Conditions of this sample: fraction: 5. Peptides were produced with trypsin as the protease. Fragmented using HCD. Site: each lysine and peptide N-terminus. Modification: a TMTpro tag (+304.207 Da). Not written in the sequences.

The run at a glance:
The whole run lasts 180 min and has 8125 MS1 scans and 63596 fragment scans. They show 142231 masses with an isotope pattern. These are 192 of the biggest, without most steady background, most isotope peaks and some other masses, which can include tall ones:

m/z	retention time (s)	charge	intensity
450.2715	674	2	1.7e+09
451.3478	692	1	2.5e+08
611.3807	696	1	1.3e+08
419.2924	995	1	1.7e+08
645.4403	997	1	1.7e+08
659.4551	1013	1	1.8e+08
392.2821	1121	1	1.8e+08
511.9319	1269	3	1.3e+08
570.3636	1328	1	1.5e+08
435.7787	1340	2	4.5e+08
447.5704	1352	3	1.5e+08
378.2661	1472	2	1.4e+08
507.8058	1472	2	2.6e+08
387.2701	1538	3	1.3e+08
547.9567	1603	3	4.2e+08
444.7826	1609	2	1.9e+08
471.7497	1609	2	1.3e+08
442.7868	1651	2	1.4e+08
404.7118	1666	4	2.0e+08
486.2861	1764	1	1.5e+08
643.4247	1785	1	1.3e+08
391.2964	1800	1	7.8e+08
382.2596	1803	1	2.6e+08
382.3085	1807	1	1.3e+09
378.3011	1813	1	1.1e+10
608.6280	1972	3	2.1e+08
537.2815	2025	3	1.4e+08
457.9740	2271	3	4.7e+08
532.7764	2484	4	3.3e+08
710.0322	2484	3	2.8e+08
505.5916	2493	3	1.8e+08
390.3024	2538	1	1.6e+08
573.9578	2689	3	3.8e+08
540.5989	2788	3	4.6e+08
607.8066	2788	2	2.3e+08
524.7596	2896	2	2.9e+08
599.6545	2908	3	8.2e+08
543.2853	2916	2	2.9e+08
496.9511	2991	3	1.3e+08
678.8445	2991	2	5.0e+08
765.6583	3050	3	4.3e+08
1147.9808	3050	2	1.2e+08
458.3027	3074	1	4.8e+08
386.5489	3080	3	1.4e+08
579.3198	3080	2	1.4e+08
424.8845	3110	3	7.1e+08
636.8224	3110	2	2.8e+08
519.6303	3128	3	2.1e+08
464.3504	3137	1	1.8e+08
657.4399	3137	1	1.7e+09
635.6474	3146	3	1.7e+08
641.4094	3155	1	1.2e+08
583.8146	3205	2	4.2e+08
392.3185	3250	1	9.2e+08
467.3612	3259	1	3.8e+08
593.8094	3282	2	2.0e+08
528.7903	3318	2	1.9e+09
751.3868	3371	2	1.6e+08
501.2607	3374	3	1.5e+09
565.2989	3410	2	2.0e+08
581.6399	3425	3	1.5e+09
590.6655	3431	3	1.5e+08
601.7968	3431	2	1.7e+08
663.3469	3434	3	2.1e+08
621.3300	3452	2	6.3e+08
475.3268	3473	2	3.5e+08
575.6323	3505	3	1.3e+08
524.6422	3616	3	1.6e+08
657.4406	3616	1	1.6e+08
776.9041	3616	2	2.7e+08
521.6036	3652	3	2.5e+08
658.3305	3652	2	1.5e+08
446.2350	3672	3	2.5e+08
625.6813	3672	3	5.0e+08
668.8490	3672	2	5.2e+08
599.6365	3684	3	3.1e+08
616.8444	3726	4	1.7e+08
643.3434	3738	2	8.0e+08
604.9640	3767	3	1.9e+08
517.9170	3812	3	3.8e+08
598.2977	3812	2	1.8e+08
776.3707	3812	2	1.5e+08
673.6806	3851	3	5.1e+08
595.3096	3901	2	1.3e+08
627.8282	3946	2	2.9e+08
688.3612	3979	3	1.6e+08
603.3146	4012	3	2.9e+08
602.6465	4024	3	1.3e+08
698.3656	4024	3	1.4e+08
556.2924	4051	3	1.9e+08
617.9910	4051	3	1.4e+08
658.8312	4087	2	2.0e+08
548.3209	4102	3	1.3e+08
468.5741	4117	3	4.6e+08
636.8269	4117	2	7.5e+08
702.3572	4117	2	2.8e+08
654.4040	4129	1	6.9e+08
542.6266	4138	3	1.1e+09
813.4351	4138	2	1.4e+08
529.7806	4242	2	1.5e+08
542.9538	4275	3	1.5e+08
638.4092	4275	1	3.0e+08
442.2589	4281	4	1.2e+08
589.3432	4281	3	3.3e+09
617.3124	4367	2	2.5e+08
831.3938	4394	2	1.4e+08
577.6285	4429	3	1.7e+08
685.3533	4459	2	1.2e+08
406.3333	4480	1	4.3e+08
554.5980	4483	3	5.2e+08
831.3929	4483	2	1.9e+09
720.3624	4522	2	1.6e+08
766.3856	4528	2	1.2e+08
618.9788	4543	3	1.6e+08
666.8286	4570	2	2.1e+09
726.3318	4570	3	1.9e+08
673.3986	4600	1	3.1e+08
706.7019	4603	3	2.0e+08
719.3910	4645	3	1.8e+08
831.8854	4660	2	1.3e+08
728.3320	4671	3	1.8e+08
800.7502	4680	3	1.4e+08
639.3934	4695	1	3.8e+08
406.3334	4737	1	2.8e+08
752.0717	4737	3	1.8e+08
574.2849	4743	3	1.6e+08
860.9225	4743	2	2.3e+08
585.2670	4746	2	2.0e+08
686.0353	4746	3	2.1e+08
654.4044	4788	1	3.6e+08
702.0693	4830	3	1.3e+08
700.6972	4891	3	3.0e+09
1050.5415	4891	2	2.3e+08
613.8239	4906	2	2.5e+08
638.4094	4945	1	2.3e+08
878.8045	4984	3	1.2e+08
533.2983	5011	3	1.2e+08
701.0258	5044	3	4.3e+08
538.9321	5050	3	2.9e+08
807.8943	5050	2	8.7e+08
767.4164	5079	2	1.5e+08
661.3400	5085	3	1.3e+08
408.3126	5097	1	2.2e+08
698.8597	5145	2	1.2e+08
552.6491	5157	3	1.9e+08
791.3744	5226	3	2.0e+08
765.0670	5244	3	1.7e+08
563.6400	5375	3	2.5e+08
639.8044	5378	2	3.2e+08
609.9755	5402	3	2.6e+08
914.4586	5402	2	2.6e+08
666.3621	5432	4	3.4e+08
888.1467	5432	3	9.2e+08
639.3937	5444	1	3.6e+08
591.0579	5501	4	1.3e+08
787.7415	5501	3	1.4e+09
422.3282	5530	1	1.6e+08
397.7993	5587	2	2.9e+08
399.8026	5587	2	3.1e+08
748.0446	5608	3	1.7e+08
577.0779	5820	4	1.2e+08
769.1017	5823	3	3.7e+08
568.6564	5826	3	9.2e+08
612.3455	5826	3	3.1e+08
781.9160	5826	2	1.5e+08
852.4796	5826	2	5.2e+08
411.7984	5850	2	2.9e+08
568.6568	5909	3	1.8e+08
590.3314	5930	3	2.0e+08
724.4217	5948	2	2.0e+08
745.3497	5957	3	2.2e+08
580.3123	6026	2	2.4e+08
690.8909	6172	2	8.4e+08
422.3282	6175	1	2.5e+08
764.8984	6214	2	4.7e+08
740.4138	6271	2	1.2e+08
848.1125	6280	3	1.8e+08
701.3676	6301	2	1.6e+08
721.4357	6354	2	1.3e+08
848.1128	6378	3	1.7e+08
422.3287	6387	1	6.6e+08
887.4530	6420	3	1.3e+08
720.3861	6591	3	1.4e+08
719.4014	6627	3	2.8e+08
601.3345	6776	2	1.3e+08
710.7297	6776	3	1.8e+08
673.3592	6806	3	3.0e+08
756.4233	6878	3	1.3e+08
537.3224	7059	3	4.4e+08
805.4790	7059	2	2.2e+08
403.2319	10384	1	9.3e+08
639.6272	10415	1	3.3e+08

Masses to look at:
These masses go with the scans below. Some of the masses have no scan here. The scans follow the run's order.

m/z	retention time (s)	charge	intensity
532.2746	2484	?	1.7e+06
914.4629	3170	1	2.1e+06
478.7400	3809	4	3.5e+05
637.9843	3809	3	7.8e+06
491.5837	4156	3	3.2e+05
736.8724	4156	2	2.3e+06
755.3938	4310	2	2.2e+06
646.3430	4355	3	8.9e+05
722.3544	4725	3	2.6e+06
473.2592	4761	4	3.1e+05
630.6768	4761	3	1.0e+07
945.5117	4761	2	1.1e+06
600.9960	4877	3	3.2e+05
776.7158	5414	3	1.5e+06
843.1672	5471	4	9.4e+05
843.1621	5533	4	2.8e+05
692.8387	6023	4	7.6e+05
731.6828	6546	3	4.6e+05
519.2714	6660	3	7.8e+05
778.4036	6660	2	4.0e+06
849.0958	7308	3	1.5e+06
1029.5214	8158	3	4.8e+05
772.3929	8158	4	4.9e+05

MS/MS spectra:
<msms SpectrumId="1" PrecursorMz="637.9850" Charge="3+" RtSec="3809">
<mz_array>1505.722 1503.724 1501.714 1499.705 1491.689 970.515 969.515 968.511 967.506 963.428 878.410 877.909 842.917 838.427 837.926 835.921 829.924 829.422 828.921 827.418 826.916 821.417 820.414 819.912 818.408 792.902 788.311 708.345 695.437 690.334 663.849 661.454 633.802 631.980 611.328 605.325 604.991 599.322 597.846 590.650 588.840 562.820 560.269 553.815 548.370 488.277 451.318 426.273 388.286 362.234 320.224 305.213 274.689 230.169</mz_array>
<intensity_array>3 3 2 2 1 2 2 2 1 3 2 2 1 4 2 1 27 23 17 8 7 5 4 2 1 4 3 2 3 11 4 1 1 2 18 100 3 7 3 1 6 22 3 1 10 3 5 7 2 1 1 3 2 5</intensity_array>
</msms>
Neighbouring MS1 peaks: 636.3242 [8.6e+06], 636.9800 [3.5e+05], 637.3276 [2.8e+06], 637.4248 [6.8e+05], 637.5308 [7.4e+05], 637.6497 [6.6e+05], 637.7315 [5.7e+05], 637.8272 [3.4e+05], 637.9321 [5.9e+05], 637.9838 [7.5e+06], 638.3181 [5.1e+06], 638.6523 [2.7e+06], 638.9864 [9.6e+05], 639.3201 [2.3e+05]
Likeliest peptide: GGS(ph)SDGTDRFPK, probability 95%
Assignments:
y1	451.318
y2	548.370
y2(2+)	274.689
y3	695.437
y4(2+)	426.273
y7(2+)	562.820
y9(2+)	663.849
b1	362.234
b5	788.311
y7-H2O(2+)	553.815
y8-H2O(2+)	611.328
b3-H3PO4	488.277
b5-H3PO4	690.334
b8-H3PO4	963.428
b9-H3PO4(2+)	560.269
b10-H3PO4(2+)	633.802
parent-H3PO4(3+)	605.325
parent-H2O(3+)	631.980
whole tag	305.213

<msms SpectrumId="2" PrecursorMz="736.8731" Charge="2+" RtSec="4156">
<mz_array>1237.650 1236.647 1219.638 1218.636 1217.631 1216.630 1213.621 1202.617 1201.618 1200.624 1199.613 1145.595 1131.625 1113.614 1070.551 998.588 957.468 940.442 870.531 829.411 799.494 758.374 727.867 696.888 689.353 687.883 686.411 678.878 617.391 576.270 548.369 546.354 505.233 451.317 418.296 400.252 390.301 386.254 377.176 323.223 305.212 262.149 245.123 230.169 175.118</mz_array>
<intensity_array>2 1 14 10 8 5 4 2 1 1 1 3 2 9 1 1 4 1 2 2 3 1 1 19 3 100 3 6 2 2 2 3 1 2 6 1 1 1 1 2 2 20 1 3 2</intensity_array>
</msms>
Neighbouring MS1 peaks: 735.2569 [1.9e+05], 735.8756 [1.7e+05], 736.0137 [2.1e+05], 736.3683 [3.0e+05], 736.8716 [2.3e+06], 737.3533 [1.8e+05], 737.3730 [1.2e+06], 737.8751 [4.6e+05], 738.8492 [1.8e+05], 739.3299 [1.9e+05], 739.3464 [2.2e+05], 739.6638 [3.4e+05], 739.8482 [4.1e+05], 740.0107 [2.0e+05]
Likeliest peptide: LQAS(ph)LAQDSR, probability 99%
Assignments:
y1	175.118
y2	262.149
y3	377.176
y4	505.233
y5	576.270
y6	689.353
b1	418.296
b2	546.354
b3	617.391
y2-NH3	245.123
y7-H3PO4	758.374
y8-H3PO4	829.411
y9-H3PO4	957.468
b4-H3PO4	686.411
b5-H3PO4	799.494
b6-H3PO4	870.531
b7-H3PO4	998.588
b8-H3PO4	1113.614
a1	390.301
parent-H3PO4(2+)	687.883
parent-H2O(2+)	727.867
whole tag	305.212

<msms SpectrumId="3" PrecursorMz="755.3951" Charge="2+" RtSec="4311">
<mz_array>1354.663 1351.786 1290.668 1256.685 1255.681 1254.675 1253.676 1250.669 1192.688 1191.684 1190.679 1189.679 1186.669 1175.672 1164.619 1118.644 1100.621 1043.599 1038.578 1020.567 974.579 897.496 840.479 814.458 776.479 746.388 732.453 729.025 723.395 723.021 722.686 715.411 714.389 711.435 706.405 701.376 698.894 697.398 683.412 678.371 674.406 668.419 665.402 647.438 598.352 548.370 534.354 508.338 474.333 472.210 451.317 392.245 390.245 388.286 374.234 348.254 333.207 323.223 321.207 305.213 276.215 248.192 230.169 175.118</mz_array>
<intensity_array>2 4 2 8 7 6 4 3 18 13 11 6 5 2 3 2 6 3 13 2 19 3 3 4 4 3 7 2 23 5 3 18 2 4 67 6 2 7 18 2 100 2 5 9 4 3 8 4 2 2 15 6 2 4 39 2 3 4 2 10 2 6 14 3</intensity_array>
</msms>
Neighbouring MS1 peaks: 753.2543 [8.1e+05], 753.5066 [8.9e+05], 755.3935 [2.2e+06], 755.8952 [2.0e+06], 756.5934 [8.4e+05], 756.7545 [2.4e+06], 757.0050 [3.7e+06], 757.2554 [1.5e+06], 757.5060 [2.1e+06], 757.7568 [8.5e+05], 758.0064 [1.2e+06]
Likeliest peptide: S(ph)PTELM(ox)K, probability 90%
Assignments:
y1	451.317
y2	598.352
y3	711.435
y4	840.479
y6	1038.578
b1	472.210
y2-CH4SO	534.354
y3-CH4SO	647.438
y4-CH4SO	776.479
y6-CH4SO	974.579
y6-H2O	1020.567
b4-H3PO4	701.376
b5-H3PO4	814.458
parent-H3PO4(2+)	706.405
parent-CH4SO(2+)	723.395
parent-H2O(2+)	746.388
whole tag	305.213

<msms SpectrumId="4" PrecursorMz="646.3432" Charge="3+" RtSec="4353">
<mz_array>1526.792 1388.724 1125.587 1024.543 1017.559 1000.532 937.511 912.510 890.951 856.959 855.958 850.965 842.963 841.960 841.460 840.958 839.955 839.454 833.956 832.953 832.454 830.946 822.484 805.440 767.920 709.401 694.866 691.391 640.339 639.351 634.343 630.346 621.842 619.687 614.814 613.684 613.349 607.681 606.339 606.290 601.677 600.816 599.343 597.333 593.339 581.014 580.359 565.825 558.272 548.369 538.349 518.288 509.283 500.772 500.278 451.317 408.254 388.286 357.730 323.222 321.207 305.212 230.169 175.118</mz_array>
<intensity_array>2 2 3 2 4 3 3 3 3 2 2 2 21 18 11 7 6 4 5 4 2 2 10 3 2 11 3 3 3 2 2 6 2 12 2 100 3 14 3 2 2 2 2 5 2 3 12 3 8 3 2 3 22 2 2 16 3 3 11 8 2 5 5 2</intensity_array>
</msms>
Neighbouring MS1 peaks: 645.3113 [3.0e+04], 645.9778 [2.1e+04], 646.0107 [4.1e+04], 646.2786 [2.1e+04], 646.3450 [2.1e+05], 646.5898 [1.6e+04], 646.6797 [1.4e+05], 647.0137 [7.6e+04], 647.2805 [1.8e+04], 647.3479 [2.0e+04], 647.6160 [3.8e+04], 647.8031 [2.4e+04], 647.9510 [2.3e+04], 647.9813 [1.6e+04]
Likeliest peptide: RLAS(ph)TSDIEEK, probability 98%
Assignments:
y1	451.317
y2	580.359
y3	709.401
y4	822.484
y5	937.511
y6	1024.543
y7	1125.587
b3(2+)	323.222
b7(2+)	558.272
b8(2+)	614.814
y3-H2O	691.391
b4-H3PO4(2+)	357.730
b5-H3PO4(2+)	408.254
b7-H3PO4	1017.559
b7-H3PO4(2+)	509.283
b8-H3PO4(2+)	565.825
b9-H3PO4(2+)	630.346
b10-H3PO4	1388.724
b10-H3PO4(2+)	694.866
parent-H3PO4(3+)	613.684
parent-H2O(3+)	640.339
whole tag	305.212

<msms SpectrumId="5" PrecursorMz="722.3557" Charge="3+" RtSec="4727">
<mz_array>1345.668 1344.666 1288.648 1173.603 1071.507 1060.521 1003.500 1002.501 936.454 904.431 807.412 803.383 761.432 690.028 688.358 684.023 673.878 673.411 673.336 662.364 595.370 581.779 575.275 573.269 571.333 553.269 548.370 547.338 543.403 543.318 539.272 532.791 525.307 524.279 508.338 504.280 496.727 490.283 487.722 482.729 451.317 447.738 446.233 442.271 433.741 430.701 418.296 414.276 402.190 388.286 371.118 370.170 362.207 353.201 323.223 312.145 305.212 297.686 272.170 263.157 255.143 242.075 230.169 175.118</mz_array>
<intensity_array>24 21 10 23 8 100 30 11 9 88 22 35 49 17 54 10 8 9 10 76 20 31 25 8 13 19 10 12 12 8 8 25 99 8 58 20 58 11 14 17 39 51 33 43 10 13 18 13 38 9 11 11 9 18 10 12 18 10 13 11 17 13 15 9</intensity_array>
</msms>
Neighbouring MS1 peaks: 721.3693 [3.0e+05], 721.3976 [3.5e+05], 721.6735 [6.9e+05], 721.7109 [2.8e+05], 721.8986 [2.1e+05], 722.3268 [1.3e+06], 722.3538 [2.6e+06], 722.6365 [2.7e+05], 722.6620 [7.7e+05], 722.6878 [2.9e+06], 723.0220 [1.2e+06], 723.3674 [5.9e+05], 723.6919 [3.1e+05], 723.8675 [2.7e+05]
Likeliest peptide: HT(ph)PTGNLGVTDLESSPR, probability 85%; HTPT(ph)GNLGVTDLESSPR, probability 15%
The doubt is over which residue is modified.
Assignments, taking the likeliest candidate:
y1	175.118
y2	272.170
y4	446.233
y5	575.275
y6	688.358
y7	803.383
y8	904.431
y9	1003.500
y10	1060.521
y11	1173.603
y13	1344.666
b1	442.271
b2(2+)	312.145
b6(2+)	496.727
b7(2+)	553.269
b8(2+)	581.779
y2-NH3	255.143
b2-H3PO4	525.307
b2-H3PO4(2+)	263.157
b4-H3PO4(2+)	362.207
b4-H2O(2+)	402.190
b5-H2O(2+)	430.701
b6-H3PO4(2+)	447.738
b6-H2O(2+)	487.722
b7-H3PO4(2+)	504.280
b8-H3PO4(2+)	532.791
b8-NH3(2+)	573.269
a1	414.276
int(PTGN)	370.170
whole tag	305.212
y13 isotope	1345.668

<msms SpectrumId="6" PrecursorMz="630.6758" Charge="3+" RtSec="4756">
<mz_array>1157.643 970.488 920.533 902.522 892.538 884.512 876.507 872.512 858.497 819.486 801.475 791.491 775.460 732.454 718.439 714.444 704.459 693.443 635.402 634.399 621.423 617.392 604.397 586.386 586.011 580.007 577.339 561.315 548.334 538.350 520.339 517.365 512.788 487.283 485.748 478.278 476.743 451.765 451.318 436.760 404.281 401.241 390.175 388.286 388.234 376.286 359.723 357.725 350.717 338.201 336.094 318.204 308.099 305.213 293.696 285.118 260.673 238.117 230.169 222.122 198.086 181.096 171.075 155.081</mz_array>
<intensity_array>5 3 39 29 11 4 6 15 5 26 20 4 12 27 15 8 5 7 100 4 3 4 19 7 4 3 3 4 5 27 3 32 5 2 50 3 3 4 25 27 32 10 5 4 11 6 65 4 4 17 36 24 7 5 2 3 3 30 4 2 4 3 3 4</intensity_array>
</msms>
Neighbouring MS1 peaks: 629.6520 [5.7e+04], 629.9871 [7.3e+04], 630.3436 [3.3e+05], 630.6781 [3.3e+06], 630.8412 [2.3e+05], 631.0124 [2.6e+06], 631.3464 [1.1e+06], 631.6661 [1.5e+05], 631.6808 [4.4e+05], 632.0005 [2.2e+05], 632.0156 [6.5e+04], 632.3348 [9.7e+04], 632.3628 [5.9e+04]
Likeliest peptide: VLSQSTPGT(ph)PSK, probability 99%
Assignments:
y1	451.318
y2	538.350
y3	635.402
y3(2+)	318.204
y6	970.488
y6(2+)	485.748
b1	404.281
b2	517.365
b3	604.397
b4	732.454
b5	819.486
b6	920.533
y2-H2O	520.339
y2-H2O(2+)	260.673
y3-H2O	617.392
y4-H3PO4	718.439
y4-H3PO4(2+)	359.723
y5-H3PO4	775.460
y5-H3PO4(2+)	388.234
y6-H3PO4	872.512
y6-H3PO4(2+)	436.760
y6-H2O(2+)	476.743
y7-H3PO4(2+)	487.283
b3-H2O	586.386
b4-H2O	714.444
b5-H2O	801.475
b6-H2O	902.522
b9-H3PO4	1157.643
a1	376.286
a4	704.459
a5	791.491
a6	892.538
int(PG)	155.081
int(PGT(ph))	336.094
whole tag	305.213

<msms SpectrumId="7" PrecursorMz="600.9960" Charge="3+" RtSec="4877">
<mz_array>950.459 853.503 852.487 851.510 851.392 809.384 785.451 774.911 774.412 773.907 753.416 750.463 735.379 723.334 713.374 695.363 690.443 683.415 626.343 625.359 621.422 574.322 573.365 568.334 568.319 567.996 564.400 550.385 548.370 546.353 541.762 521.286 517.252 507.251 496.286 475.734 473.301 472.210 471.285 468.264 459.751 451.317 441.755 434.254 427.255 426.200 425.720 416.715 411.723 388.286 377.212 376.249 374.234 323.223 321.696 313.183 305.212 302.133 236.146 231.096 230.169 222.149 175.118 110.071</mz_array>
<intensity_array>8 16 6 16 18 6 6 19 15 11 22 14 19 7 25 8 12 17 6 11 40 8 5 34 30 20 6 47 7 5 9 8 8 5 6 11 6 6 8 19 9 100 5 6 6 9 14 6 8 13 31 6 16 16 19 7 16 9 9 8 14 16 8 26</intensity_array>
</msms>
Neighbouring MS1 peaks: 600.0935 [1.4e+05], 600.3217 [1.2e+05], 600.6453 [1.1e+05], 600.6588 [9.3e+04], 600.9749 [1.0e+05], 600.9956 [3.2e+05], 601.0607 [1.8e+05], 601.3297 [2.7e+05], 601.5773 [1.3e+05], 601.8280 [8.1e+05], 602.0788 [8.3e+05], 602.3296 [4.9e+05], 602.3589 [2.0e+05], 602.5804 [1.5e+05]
Likeliest peptide: S(ph)PPGQVTEAVK, probability 99%
Assignments:
y1	451.317
y2	550.385
y3	621.422
y4	750.463
y5	851.510
y8(2+)	568.334
b1	472.210
b4	723.334
b5	851.392
b6	950.459
b2-H3PO4	471.285
b4-H3PO4	625.359
b5-H3PO4	753.416
b6-H3PO4	852.487
int(TEA)	302.133
whole tag	305.212

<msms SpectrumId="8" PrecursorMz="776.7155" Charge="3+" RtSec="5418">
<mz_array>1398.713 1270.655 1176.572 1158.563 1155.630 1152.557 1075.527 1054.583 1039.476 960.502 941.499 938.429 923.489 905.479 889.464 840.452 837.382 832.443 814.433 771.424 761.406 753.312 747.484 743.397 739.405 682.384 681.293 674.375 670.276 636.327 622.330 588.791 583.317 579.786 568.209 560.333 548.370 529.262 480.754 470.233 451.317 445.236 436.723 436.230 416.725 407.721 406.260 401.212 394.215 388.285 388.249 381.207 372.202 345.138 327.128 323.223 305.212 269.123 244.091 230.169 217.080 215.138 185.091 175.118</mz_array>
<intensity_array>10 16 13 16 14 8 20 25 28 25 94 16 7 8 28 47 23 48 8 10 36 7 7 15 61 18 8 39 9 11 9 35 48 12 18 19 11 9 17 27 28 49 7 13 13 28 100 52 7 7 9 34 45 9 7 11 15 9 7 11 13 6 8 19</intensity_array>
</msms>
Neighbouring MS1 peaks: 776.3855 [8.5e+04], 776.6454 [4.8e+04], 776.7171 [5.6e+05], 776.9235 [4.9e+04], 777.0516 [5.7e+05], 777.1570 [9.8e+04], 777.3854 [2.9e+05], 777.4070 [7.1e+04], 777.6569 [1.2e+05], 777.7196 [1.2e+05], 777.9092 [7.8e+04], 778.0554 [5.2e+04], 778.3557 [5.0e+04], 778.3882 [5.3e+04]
Likeliest peptide: TPGNSAGADTLTTGVIS(ph)PER, probability 99%
Assignments:
y1	175.118
y3	401.212
y4	568.209
y5	681.293
y7	837.382
y8	938.429
y9	1039.476
y10	1152.557
b1	406.260
b3	560.333
b4	674.375
b5	761.406
b6	832.443
b7	889.464
b8	960.502
b9	1075.527
b10	1176.572
y4-H3PO4	470.233
y5-H3PO4	583.317
y6-H3PO4	682.384
y7-H3PO4	739.405
y8-H3PO4	840.452
y9-H3PO4	941.499
y10-H3PO4	1054.583
y11-H3PO4	1155.630
y12-H3PO4	1270.655
y14-H3PO4	1398.713
b5-H2O	743.397
b6-H2O	814.433
b10-H2O	1158.563
int(TL)	215.138
int(DT)	217.080
int(GAD)	244.091
int(PGN)	269.123
int(GADT)	345.138
whole tag	305.212

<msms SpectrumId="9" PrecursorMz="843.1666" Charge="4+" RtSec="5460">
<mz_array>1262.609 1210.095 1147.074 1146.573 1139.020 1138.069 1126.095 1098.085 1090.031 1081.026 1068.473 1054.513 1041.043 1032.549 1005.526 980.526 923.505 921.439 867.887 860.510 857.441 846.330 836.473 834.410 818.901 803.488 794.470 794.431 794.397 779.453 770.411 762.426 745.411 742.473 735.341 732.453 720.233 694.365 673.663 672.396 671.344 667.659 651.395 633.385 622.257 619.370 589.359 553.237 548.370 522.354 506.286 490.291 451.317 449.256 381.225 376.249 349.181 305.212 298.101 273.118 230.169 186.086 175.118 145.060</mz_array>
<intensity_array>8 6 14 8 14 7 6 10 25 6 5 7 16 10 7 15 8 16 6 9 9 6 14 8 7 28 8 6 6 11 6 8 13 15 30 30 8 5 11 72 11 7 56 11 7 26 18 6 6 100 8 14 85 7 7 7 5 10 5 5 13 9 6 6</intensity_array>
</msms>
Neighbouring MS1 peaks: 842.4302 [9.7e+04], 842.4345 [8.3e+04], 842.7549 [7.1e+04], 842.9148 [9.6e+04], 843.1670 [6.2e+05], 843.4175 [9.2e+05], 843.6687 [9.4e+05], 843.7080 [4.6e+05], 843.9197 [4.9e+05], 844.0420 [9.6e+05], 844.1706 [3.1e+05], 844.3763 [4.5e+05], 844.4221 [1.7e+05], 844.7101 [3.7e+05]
Likeliest peptide: ANVT(ph)PQSS(ph)SELRPTTTAALGSGQEAK, probability 35%; ANVT(ph)PQSSS(ph)ELRPTTTAALGSGQEAK, probability 30%; ANVT(ph)PQS(ph)SSELRPTTTAALGSGQEAK, probability 30%
The doubt is over which residue is modified.
Assignments, taking the likeliest candidate:
y1	451.317
y2	522.354
y3	651.395
y4	779.453
y5	836.473
y6	923.505
y7	980.526
b1	376.249
b2	490.291
b3	589.359
b12(2+)	867.887
b18(2+)	1139.020
y3-H2O	633.385
y4-NH3	762.426
y4-H2O(2+)	381.225
b4-H3PO4	672.396
b12-H3PO4(2+)	818.901
b17-H3PO4(2+)	1054.513
b18-H3PO4(2+)	1090.031
b19-H3PO4(2+)	1146.573
int(GS)	145.060
int(GQ)	186.086
int(SGQ)	273.118
whole tag	305.212
b19-H3PO4(2+) isotope	1147.074

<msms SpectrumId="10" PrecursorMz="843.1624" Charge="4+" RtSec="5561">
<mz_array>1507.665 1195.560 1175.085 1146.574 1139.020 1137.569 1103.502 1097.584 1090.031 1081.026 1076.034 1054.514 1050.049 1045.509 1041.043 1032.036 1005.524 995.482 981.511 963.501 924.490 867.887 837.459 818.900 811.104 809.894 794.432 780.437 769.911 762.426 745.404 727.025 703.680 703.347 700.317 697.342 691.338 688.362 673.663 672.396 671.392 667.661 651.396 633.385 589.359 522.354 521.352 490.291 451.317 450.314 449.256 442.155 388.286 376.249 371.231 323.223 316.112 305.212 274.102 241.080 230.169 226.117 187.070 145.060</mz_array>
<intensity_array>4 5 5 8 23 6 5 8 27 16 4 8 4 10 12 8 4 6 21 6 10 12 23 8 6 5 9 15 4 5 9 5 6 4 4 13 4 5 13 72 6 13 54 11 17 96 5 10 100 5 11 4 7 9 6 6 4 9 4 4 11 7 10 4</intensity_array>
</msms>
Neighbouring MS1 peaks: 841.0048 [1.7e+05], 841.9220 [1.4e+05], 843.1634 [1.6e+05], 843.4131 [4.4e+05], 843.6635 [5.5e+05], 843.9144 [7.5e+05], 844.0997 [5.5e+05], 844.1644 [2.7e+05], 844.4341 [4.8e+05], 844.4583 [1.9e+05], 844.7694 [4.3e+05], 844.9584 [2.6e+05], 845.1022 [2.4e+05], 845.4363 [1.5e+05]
Likeliest peptide: ANVT(ph)PQSS(ph)SELRPTTTAALGSGQEAK, probability 35%; ANVT(ph)PQSSS(ph)ELRPTTTAALGSGQEAK, probability 30%; ANVT(ph)PQS(ph)SSELRPTTTAALGSGQEAK, probability 20%
The doubt is over which residue is modified.
Assignments, taking the likeliest candidate:
y1	451.317
y2	522.354
y3	651.396
y13(2+)	769.911
b1	376.249
b2	490.291
b3	589.359
b6	995.482
b12(2+)	867.887
b17(2+)	1103.502
b18(2+)	1139.020
b19(2+)	1195.560
y3-H2O	633.385
y4-NH3	762.426
y7-NH3	963.501
b4-H3PO4	672.396
b12-H3PO4(2+)	818.900
b17-H3PO4(2+)	1054.514
b18-H3PO4(2+)	1090.031
b19-H3PO4(2+)	1146.574
b20-H3PO4(2+)	1175.085
int(GS)	145.060
int(PQ)	226.117
whole tag	305.212

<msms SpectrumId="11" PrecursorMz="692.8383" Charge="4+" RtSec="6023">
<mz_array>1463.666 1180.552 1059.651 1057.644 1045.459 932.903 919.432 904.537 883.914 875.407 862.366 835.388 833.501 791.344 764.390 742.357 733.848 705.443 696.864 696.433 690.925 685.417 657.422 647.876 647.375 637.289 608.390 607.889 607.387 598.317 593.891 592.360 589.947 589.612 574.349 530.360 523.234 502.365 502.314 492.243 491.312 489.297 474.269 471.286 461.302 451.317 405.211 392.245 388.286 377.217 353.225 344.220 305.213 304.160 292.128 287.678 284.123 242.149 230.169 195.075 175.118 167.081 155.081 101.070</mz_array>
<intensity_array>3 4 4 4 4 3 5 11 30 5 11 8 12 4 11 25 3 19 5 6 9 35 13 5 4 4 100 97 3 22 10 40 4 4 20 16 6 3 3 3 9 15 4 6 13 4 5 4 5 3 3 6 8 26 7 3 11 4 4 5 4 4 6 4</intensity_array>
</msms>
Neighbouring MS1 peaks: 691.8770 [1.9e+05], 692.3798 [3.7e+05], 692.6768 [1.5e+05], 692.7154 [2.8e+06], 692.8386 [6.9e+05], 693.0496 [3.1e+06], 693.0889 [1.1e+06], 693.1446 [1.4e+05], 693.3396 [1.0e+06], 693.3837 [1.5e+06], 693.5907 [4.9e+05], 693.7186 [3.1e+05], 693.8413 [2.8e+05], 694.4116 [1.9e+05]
Likeliest peptide: SVTIQAPGEPLLDNES(ph)TRGDER, probability 65%; SVTIQAPGEPLLDNEST(ph)RGDER, probability 30%
The doubt is over which residue is modified.
Assignments, taking the likeliest candidate:
y1	175.118
y2	304.160
y13(2+)	791.344
y16(2+)	932.903
b1	392.245
b2	491.312
b3	592.360
b4	705.443
b5	833.501
b6	904.537
y9-H3PO4	1045.459
y9-H3PO4(2+)	523.234
y11-H3PO4(2+)	637.289
y13-H3PO4(2+)	742.357
y15-H3PO4(2+)	835.388
y16-H3PO4(2+)	883.914
y17-H3PO4(2+)	919.432
b3-H2O	574.349
int(PGE)	284.123
immonium Q	101.070
whole tag	305.213

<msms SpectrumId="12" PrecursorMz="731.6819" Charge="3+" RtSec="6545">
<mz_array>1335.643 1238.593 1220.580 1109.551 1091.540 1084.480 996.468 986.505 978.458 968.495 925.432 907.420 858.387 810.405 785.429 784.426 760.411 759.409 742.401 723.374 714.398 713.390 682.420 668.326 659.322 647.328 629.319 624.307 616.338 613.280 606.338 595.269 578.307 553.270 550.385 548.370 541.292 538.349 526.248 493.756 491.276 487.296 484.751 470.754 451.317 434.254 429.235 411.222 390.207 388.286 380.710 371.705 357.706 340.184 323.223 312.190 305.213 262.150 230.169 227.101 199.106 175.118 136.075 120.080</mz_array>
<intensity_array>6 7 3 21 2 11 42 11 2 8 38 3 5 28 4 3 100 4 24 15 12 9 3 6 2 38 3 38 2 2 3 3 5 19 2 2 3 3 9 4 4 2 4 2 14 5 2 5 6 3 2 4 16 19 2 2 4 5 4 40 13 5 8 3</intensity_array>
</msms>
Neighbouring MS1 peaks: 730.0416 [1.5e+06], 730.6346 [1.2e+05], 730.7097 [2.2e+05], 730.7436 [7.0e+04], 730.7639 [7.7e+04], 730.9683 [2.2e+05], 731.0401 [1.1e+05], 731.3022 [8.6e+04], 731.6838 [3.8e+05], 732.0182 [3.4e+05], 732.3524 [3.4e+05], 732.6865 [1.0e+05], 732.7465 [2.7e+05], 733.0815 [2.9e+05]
Likeliest peptide: EGSS(ph)IPELADSVAYQSR, probability 95%
Assignments:
y1	175.118
y2	262.150
y3	390.207
y4	553.270
y5	624.307
y6	723.374
y7	810.405
y8	925.432
y9	996.468
y10	1109.551
y11	1238.593
y12	1335.643
y12(2+)	668.326
b1	434.254
b2	491.276
b3	578.307
b5	858.387
b7	1084.480
y8-H2O	907.420
y9-H2O	978.458
y10-H2O	1091.540
y11-H2O	1220.580
y12-H2O(2+)	659.322
b4-H3PO4	647.328
b5-H3PO4	760.411
b7-H3PO4	986.505
int(PE-CO)	199.106
int(PE)	227.101
int(IPE)	340.184
int(PELA)	411.222
int(PELAD)	526.248
int(PELADS)	613.280
immonium Y	136.075
whole tag	305.213

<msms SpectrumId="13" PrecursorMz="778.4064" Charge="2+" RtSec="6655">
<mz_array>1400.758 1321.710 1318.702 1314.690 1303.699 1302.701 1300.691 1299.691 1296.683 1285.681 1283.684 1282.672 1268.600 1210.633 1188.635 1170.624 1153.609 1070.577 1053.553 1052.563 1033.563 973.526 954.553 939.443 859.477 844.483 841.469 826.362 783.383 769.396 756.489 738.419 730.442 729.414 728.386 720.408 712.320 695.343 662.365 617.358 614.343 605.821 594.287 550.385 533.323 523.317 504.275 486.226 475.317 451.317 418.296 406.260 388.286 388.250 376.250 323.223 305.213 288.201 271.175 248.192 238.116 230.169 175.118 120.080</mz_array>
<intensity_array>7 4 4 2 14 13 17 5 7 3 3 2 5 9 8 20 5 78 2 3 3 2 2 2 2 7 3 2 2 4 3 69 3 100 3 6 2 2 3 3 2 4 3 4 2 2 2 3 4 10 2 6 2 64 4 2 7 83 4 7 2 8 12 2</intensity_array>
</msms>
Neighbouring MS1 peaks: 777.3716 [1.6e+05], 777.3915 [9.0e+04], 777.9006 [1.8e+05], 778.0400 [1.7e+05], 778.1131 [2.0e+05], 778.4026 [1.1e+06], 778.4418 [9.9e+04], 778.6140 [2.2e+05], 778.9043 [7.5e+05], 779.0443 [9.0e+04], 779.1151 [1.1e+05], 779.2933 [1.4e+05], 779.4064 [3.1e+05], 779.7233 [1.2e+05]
Likeliest peptide: T(ph)PENLITDIR, probability 99%
Assignments:
y1	175.118
y2	288.201
y4	504.275
y5	617.358
y6	730.442
y7	844.483
y8	973.526
y9	1070.577
b1	486.226
b3	712.320
b4	826.362
b5	939.443
b8	1268.600
y2-NH3	271.175
y9-H2O	1052.563
y9-NH3	1053.553
b3-H3PO4	614.343
b4-H3PO4	728.386
b5-H3PO4	841.469
b6-H3PO4	954.553
b8-H3PO4	1170.624
parent-H3PO4(2+)	729.414
parent-H2O(2+)	769.396
whole tag	305.213

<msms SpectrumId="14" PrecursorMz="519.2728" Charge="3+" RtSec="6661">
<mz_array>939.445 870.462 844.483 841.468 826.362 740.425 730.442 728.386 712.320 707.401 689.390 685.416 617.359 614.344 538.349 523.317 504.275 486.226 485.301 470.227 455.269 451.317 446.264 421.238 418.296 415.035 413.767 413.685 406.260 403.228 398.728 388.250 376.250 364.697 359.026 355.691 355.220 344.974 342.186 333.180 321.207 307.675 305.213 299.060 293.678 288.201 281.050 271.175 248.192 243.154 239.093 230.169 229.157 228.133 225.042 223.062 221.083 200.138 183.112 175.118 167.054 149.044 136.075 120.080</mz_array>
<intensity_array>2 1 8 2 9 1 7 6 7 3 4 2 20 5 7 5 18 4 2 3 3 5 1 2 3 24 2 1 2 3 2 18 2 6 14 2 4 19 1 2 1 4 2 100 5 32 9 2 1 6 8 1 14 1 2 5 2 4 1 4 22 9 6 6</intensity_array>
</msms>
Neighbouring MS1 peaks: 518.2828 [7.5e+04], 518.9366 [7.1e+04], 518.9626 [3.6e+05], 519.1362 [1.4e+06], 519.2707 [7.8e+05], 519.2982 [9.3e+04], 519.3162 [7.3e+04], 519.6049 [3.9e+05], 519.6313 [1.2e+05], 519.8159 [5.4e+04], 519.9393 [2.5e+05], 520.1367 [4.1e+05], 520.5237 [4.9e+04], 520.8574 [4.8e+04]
The same neutral mass as scan 13, at another charge and at about the same time. Shared peaks include that scan's b4, b5, y1, y2, y4, y5, y6 and y7.
Likeliest peptide: T(ph)PENLITDIR, probability 99%
Assignments:
y1	175.118
y2	288.201
y3	403.228
y4	504.275
y5	617.359
y6	730.442
y7	844.483
b1	486.226
b3	712.320
b4	826.362
b5	939.445
y2-NH3	271.175
b2-H3PO4	485.301
b3-H3PO4	614.344
b4-H3PO4	728.386
b5-H3PO4	841.468
whole tag	305.213

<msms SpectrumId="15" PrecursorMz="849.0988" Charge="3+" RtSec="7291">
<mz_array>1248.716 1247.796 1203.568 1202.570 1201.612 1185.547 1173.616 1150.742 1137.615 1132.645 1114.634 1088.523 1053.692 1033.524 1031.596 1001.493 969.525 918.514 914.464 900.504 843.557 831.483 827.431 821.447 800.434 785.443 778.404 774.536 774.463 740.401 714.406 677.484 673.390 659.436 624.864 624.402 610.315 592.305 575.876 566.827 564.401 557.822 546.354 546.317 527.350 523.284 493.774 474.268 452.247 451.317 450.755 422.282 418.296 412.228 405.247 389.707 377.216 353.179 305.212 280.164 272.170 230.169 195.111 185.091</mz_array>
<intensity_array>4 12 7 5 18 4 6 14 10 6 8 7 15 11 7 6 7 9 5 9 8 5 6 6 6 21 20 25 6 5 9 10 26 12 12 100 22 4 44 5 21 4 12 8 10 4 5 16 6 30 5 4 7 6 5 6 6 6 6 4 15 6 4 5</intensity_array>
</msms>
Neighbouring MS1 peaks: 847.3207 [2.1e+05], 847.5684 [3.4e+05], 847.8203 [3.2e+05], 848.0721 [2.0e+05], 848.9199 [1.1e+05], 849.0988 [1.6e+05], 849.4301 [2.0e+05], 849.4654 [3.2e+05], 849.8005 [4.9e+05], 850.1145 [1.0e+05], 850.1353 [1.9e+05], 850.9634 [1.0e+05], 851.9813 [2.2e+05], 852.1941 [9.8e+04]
Likeliest peptide: LQLDGSLTLNSSSSSLQAS(ph)PR, probability 95%
Assignments:
y2	272.170
b1	418.296
b2	546.354
b3	659.436
b4	774.463
b5	831.483
b6	918.514
b7	1031.596
b8	1132.645
y4-H3PO4	412.228
y7-H3PO4	740.401
y8-H3PO4	827.431
y9-H3PO4	914.464
y10-H3PO4	1001.493
y11-H3PO4	1088.523
y12-H3PO4	1202.570
b6-H2O	900.504
b8-H2O	1114.634
whole tag	305.212

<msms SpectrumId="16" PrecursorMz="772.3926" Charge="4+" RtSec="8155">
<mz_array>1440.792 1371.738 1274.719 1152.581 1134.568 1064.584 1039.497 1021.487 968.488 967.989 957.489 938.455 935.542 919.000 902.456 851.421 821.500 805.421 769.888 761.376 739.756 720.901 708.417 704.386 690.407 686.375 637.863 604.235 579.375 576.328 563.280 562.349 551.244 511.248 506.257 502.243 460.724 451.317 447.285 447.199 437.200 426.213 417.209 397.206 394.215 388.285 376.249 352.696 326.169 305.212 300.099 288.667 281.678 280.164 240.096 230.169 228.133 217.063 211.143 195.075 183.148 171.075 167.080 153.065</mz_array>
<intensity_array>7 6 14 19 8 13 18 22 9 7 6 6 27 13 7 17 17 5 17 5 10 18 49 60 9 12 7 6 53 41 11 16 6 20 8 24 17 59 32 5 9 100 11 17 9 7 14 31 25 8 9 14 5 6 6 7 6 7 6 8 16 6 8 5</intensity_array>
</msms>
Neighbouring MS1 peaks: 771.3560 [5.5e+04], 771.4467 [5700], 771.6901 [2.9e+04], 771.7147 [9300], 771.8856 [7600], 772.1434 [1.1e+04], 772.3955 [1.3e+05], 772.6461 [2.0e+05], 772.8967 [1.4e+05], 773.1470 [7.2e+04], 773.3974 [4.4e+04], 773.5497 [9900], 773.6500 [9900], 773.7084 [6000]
Likeliest peptide: AAEQM(ox)STLPIDAPS(ph)PLENLEQK, probability 99%
Assignments:
y1	451.317
y2	579.375
y3	708.417
y4	821.500
y5	935.542
y6	1064.584
y8	1274.719
y8(2+)	637.863
y10(2+)	769.888
y14(2+)	967.989
b1	376.249
b2	447.285
b3	576.328
b4	704.386
b5	851.421
b6	938.455
b7	1039.497
b8	1152.581
y2-NH3	562.349
y2-NH3(2+)	281.678
y3-H2O	690.407
y10-H3PO4	1440.792
y10-H3PO4(2+)	720.901
y10-NH3(2+)	761.376
y14-H3PO4(2+)	919.000
b4-H2O	686.375
b7-H2O	1021.487
b8-H2O	1134.568
int(LP-CO)	183.148
int(LP)	211.143
int(NL)	228.133
int(PID)	326.169
int(PIDA)	397.206
int(PS(ph)PLE)	604.235
whole tag	305.212
y14(2+) isotope	968.488

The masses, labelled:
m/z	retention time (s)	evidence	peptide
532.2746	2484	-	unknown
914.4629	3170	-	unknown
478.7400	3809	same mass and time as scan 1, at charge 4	GGS(ph)SDGTDRFPK
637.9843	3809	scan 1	GGS(ph)SDGTDRFPK
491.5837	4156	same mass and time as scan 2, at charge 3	LQAS(ph)LAQDSR
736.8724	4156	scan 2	LQAS(ph)LAQDSR
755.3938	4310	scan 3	S(ph)PTELM(ox)K
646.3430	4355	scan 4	RLAS(ph)TSDIEEK
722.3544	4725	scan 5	HT(ph)PTGNLGVTDLESSPR (site uncertain)
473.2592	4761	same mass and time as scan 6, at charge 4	VLSQSTPGT(ph)PSK
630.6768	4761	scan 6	VLSQSTPGT(ph)PSK
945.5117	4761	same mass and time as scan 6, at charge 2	VLSQSTPGT(ph)PSK
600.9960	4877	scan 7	S(ph)PPGQVTEAVK
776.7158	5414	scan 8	TPGNSAGADTLTTGVIS(ph)PER
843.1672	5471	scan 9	ANVT(ph)PQSS(ph)SELRPTTTAALGSGQEAK (site uncertain)
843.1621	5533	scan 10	ANVT(ph)PQSS(ph)SELRPTTTAALGSGQEAK (site uncertain)
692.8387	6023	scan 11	SVTIQAPGEPLLDNES(ph)TRGDER (site uncertain)
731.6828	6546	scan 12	EGSS(ph)IPELADSVAYQSR
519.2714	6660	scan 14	T(ph)PENLITDIR
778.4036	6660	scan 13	T(ph)PENLITDIR
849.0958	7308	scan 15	LQLDGSLTLNSSSSSLQAS(ph)PR
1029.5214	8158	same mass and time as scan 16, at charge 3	AAEQM(ox)STLPIDAPS(ph)PLENLEQK
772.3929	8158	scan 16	AAEQM(ox)STLPIDAPS(ph)PLENLEQK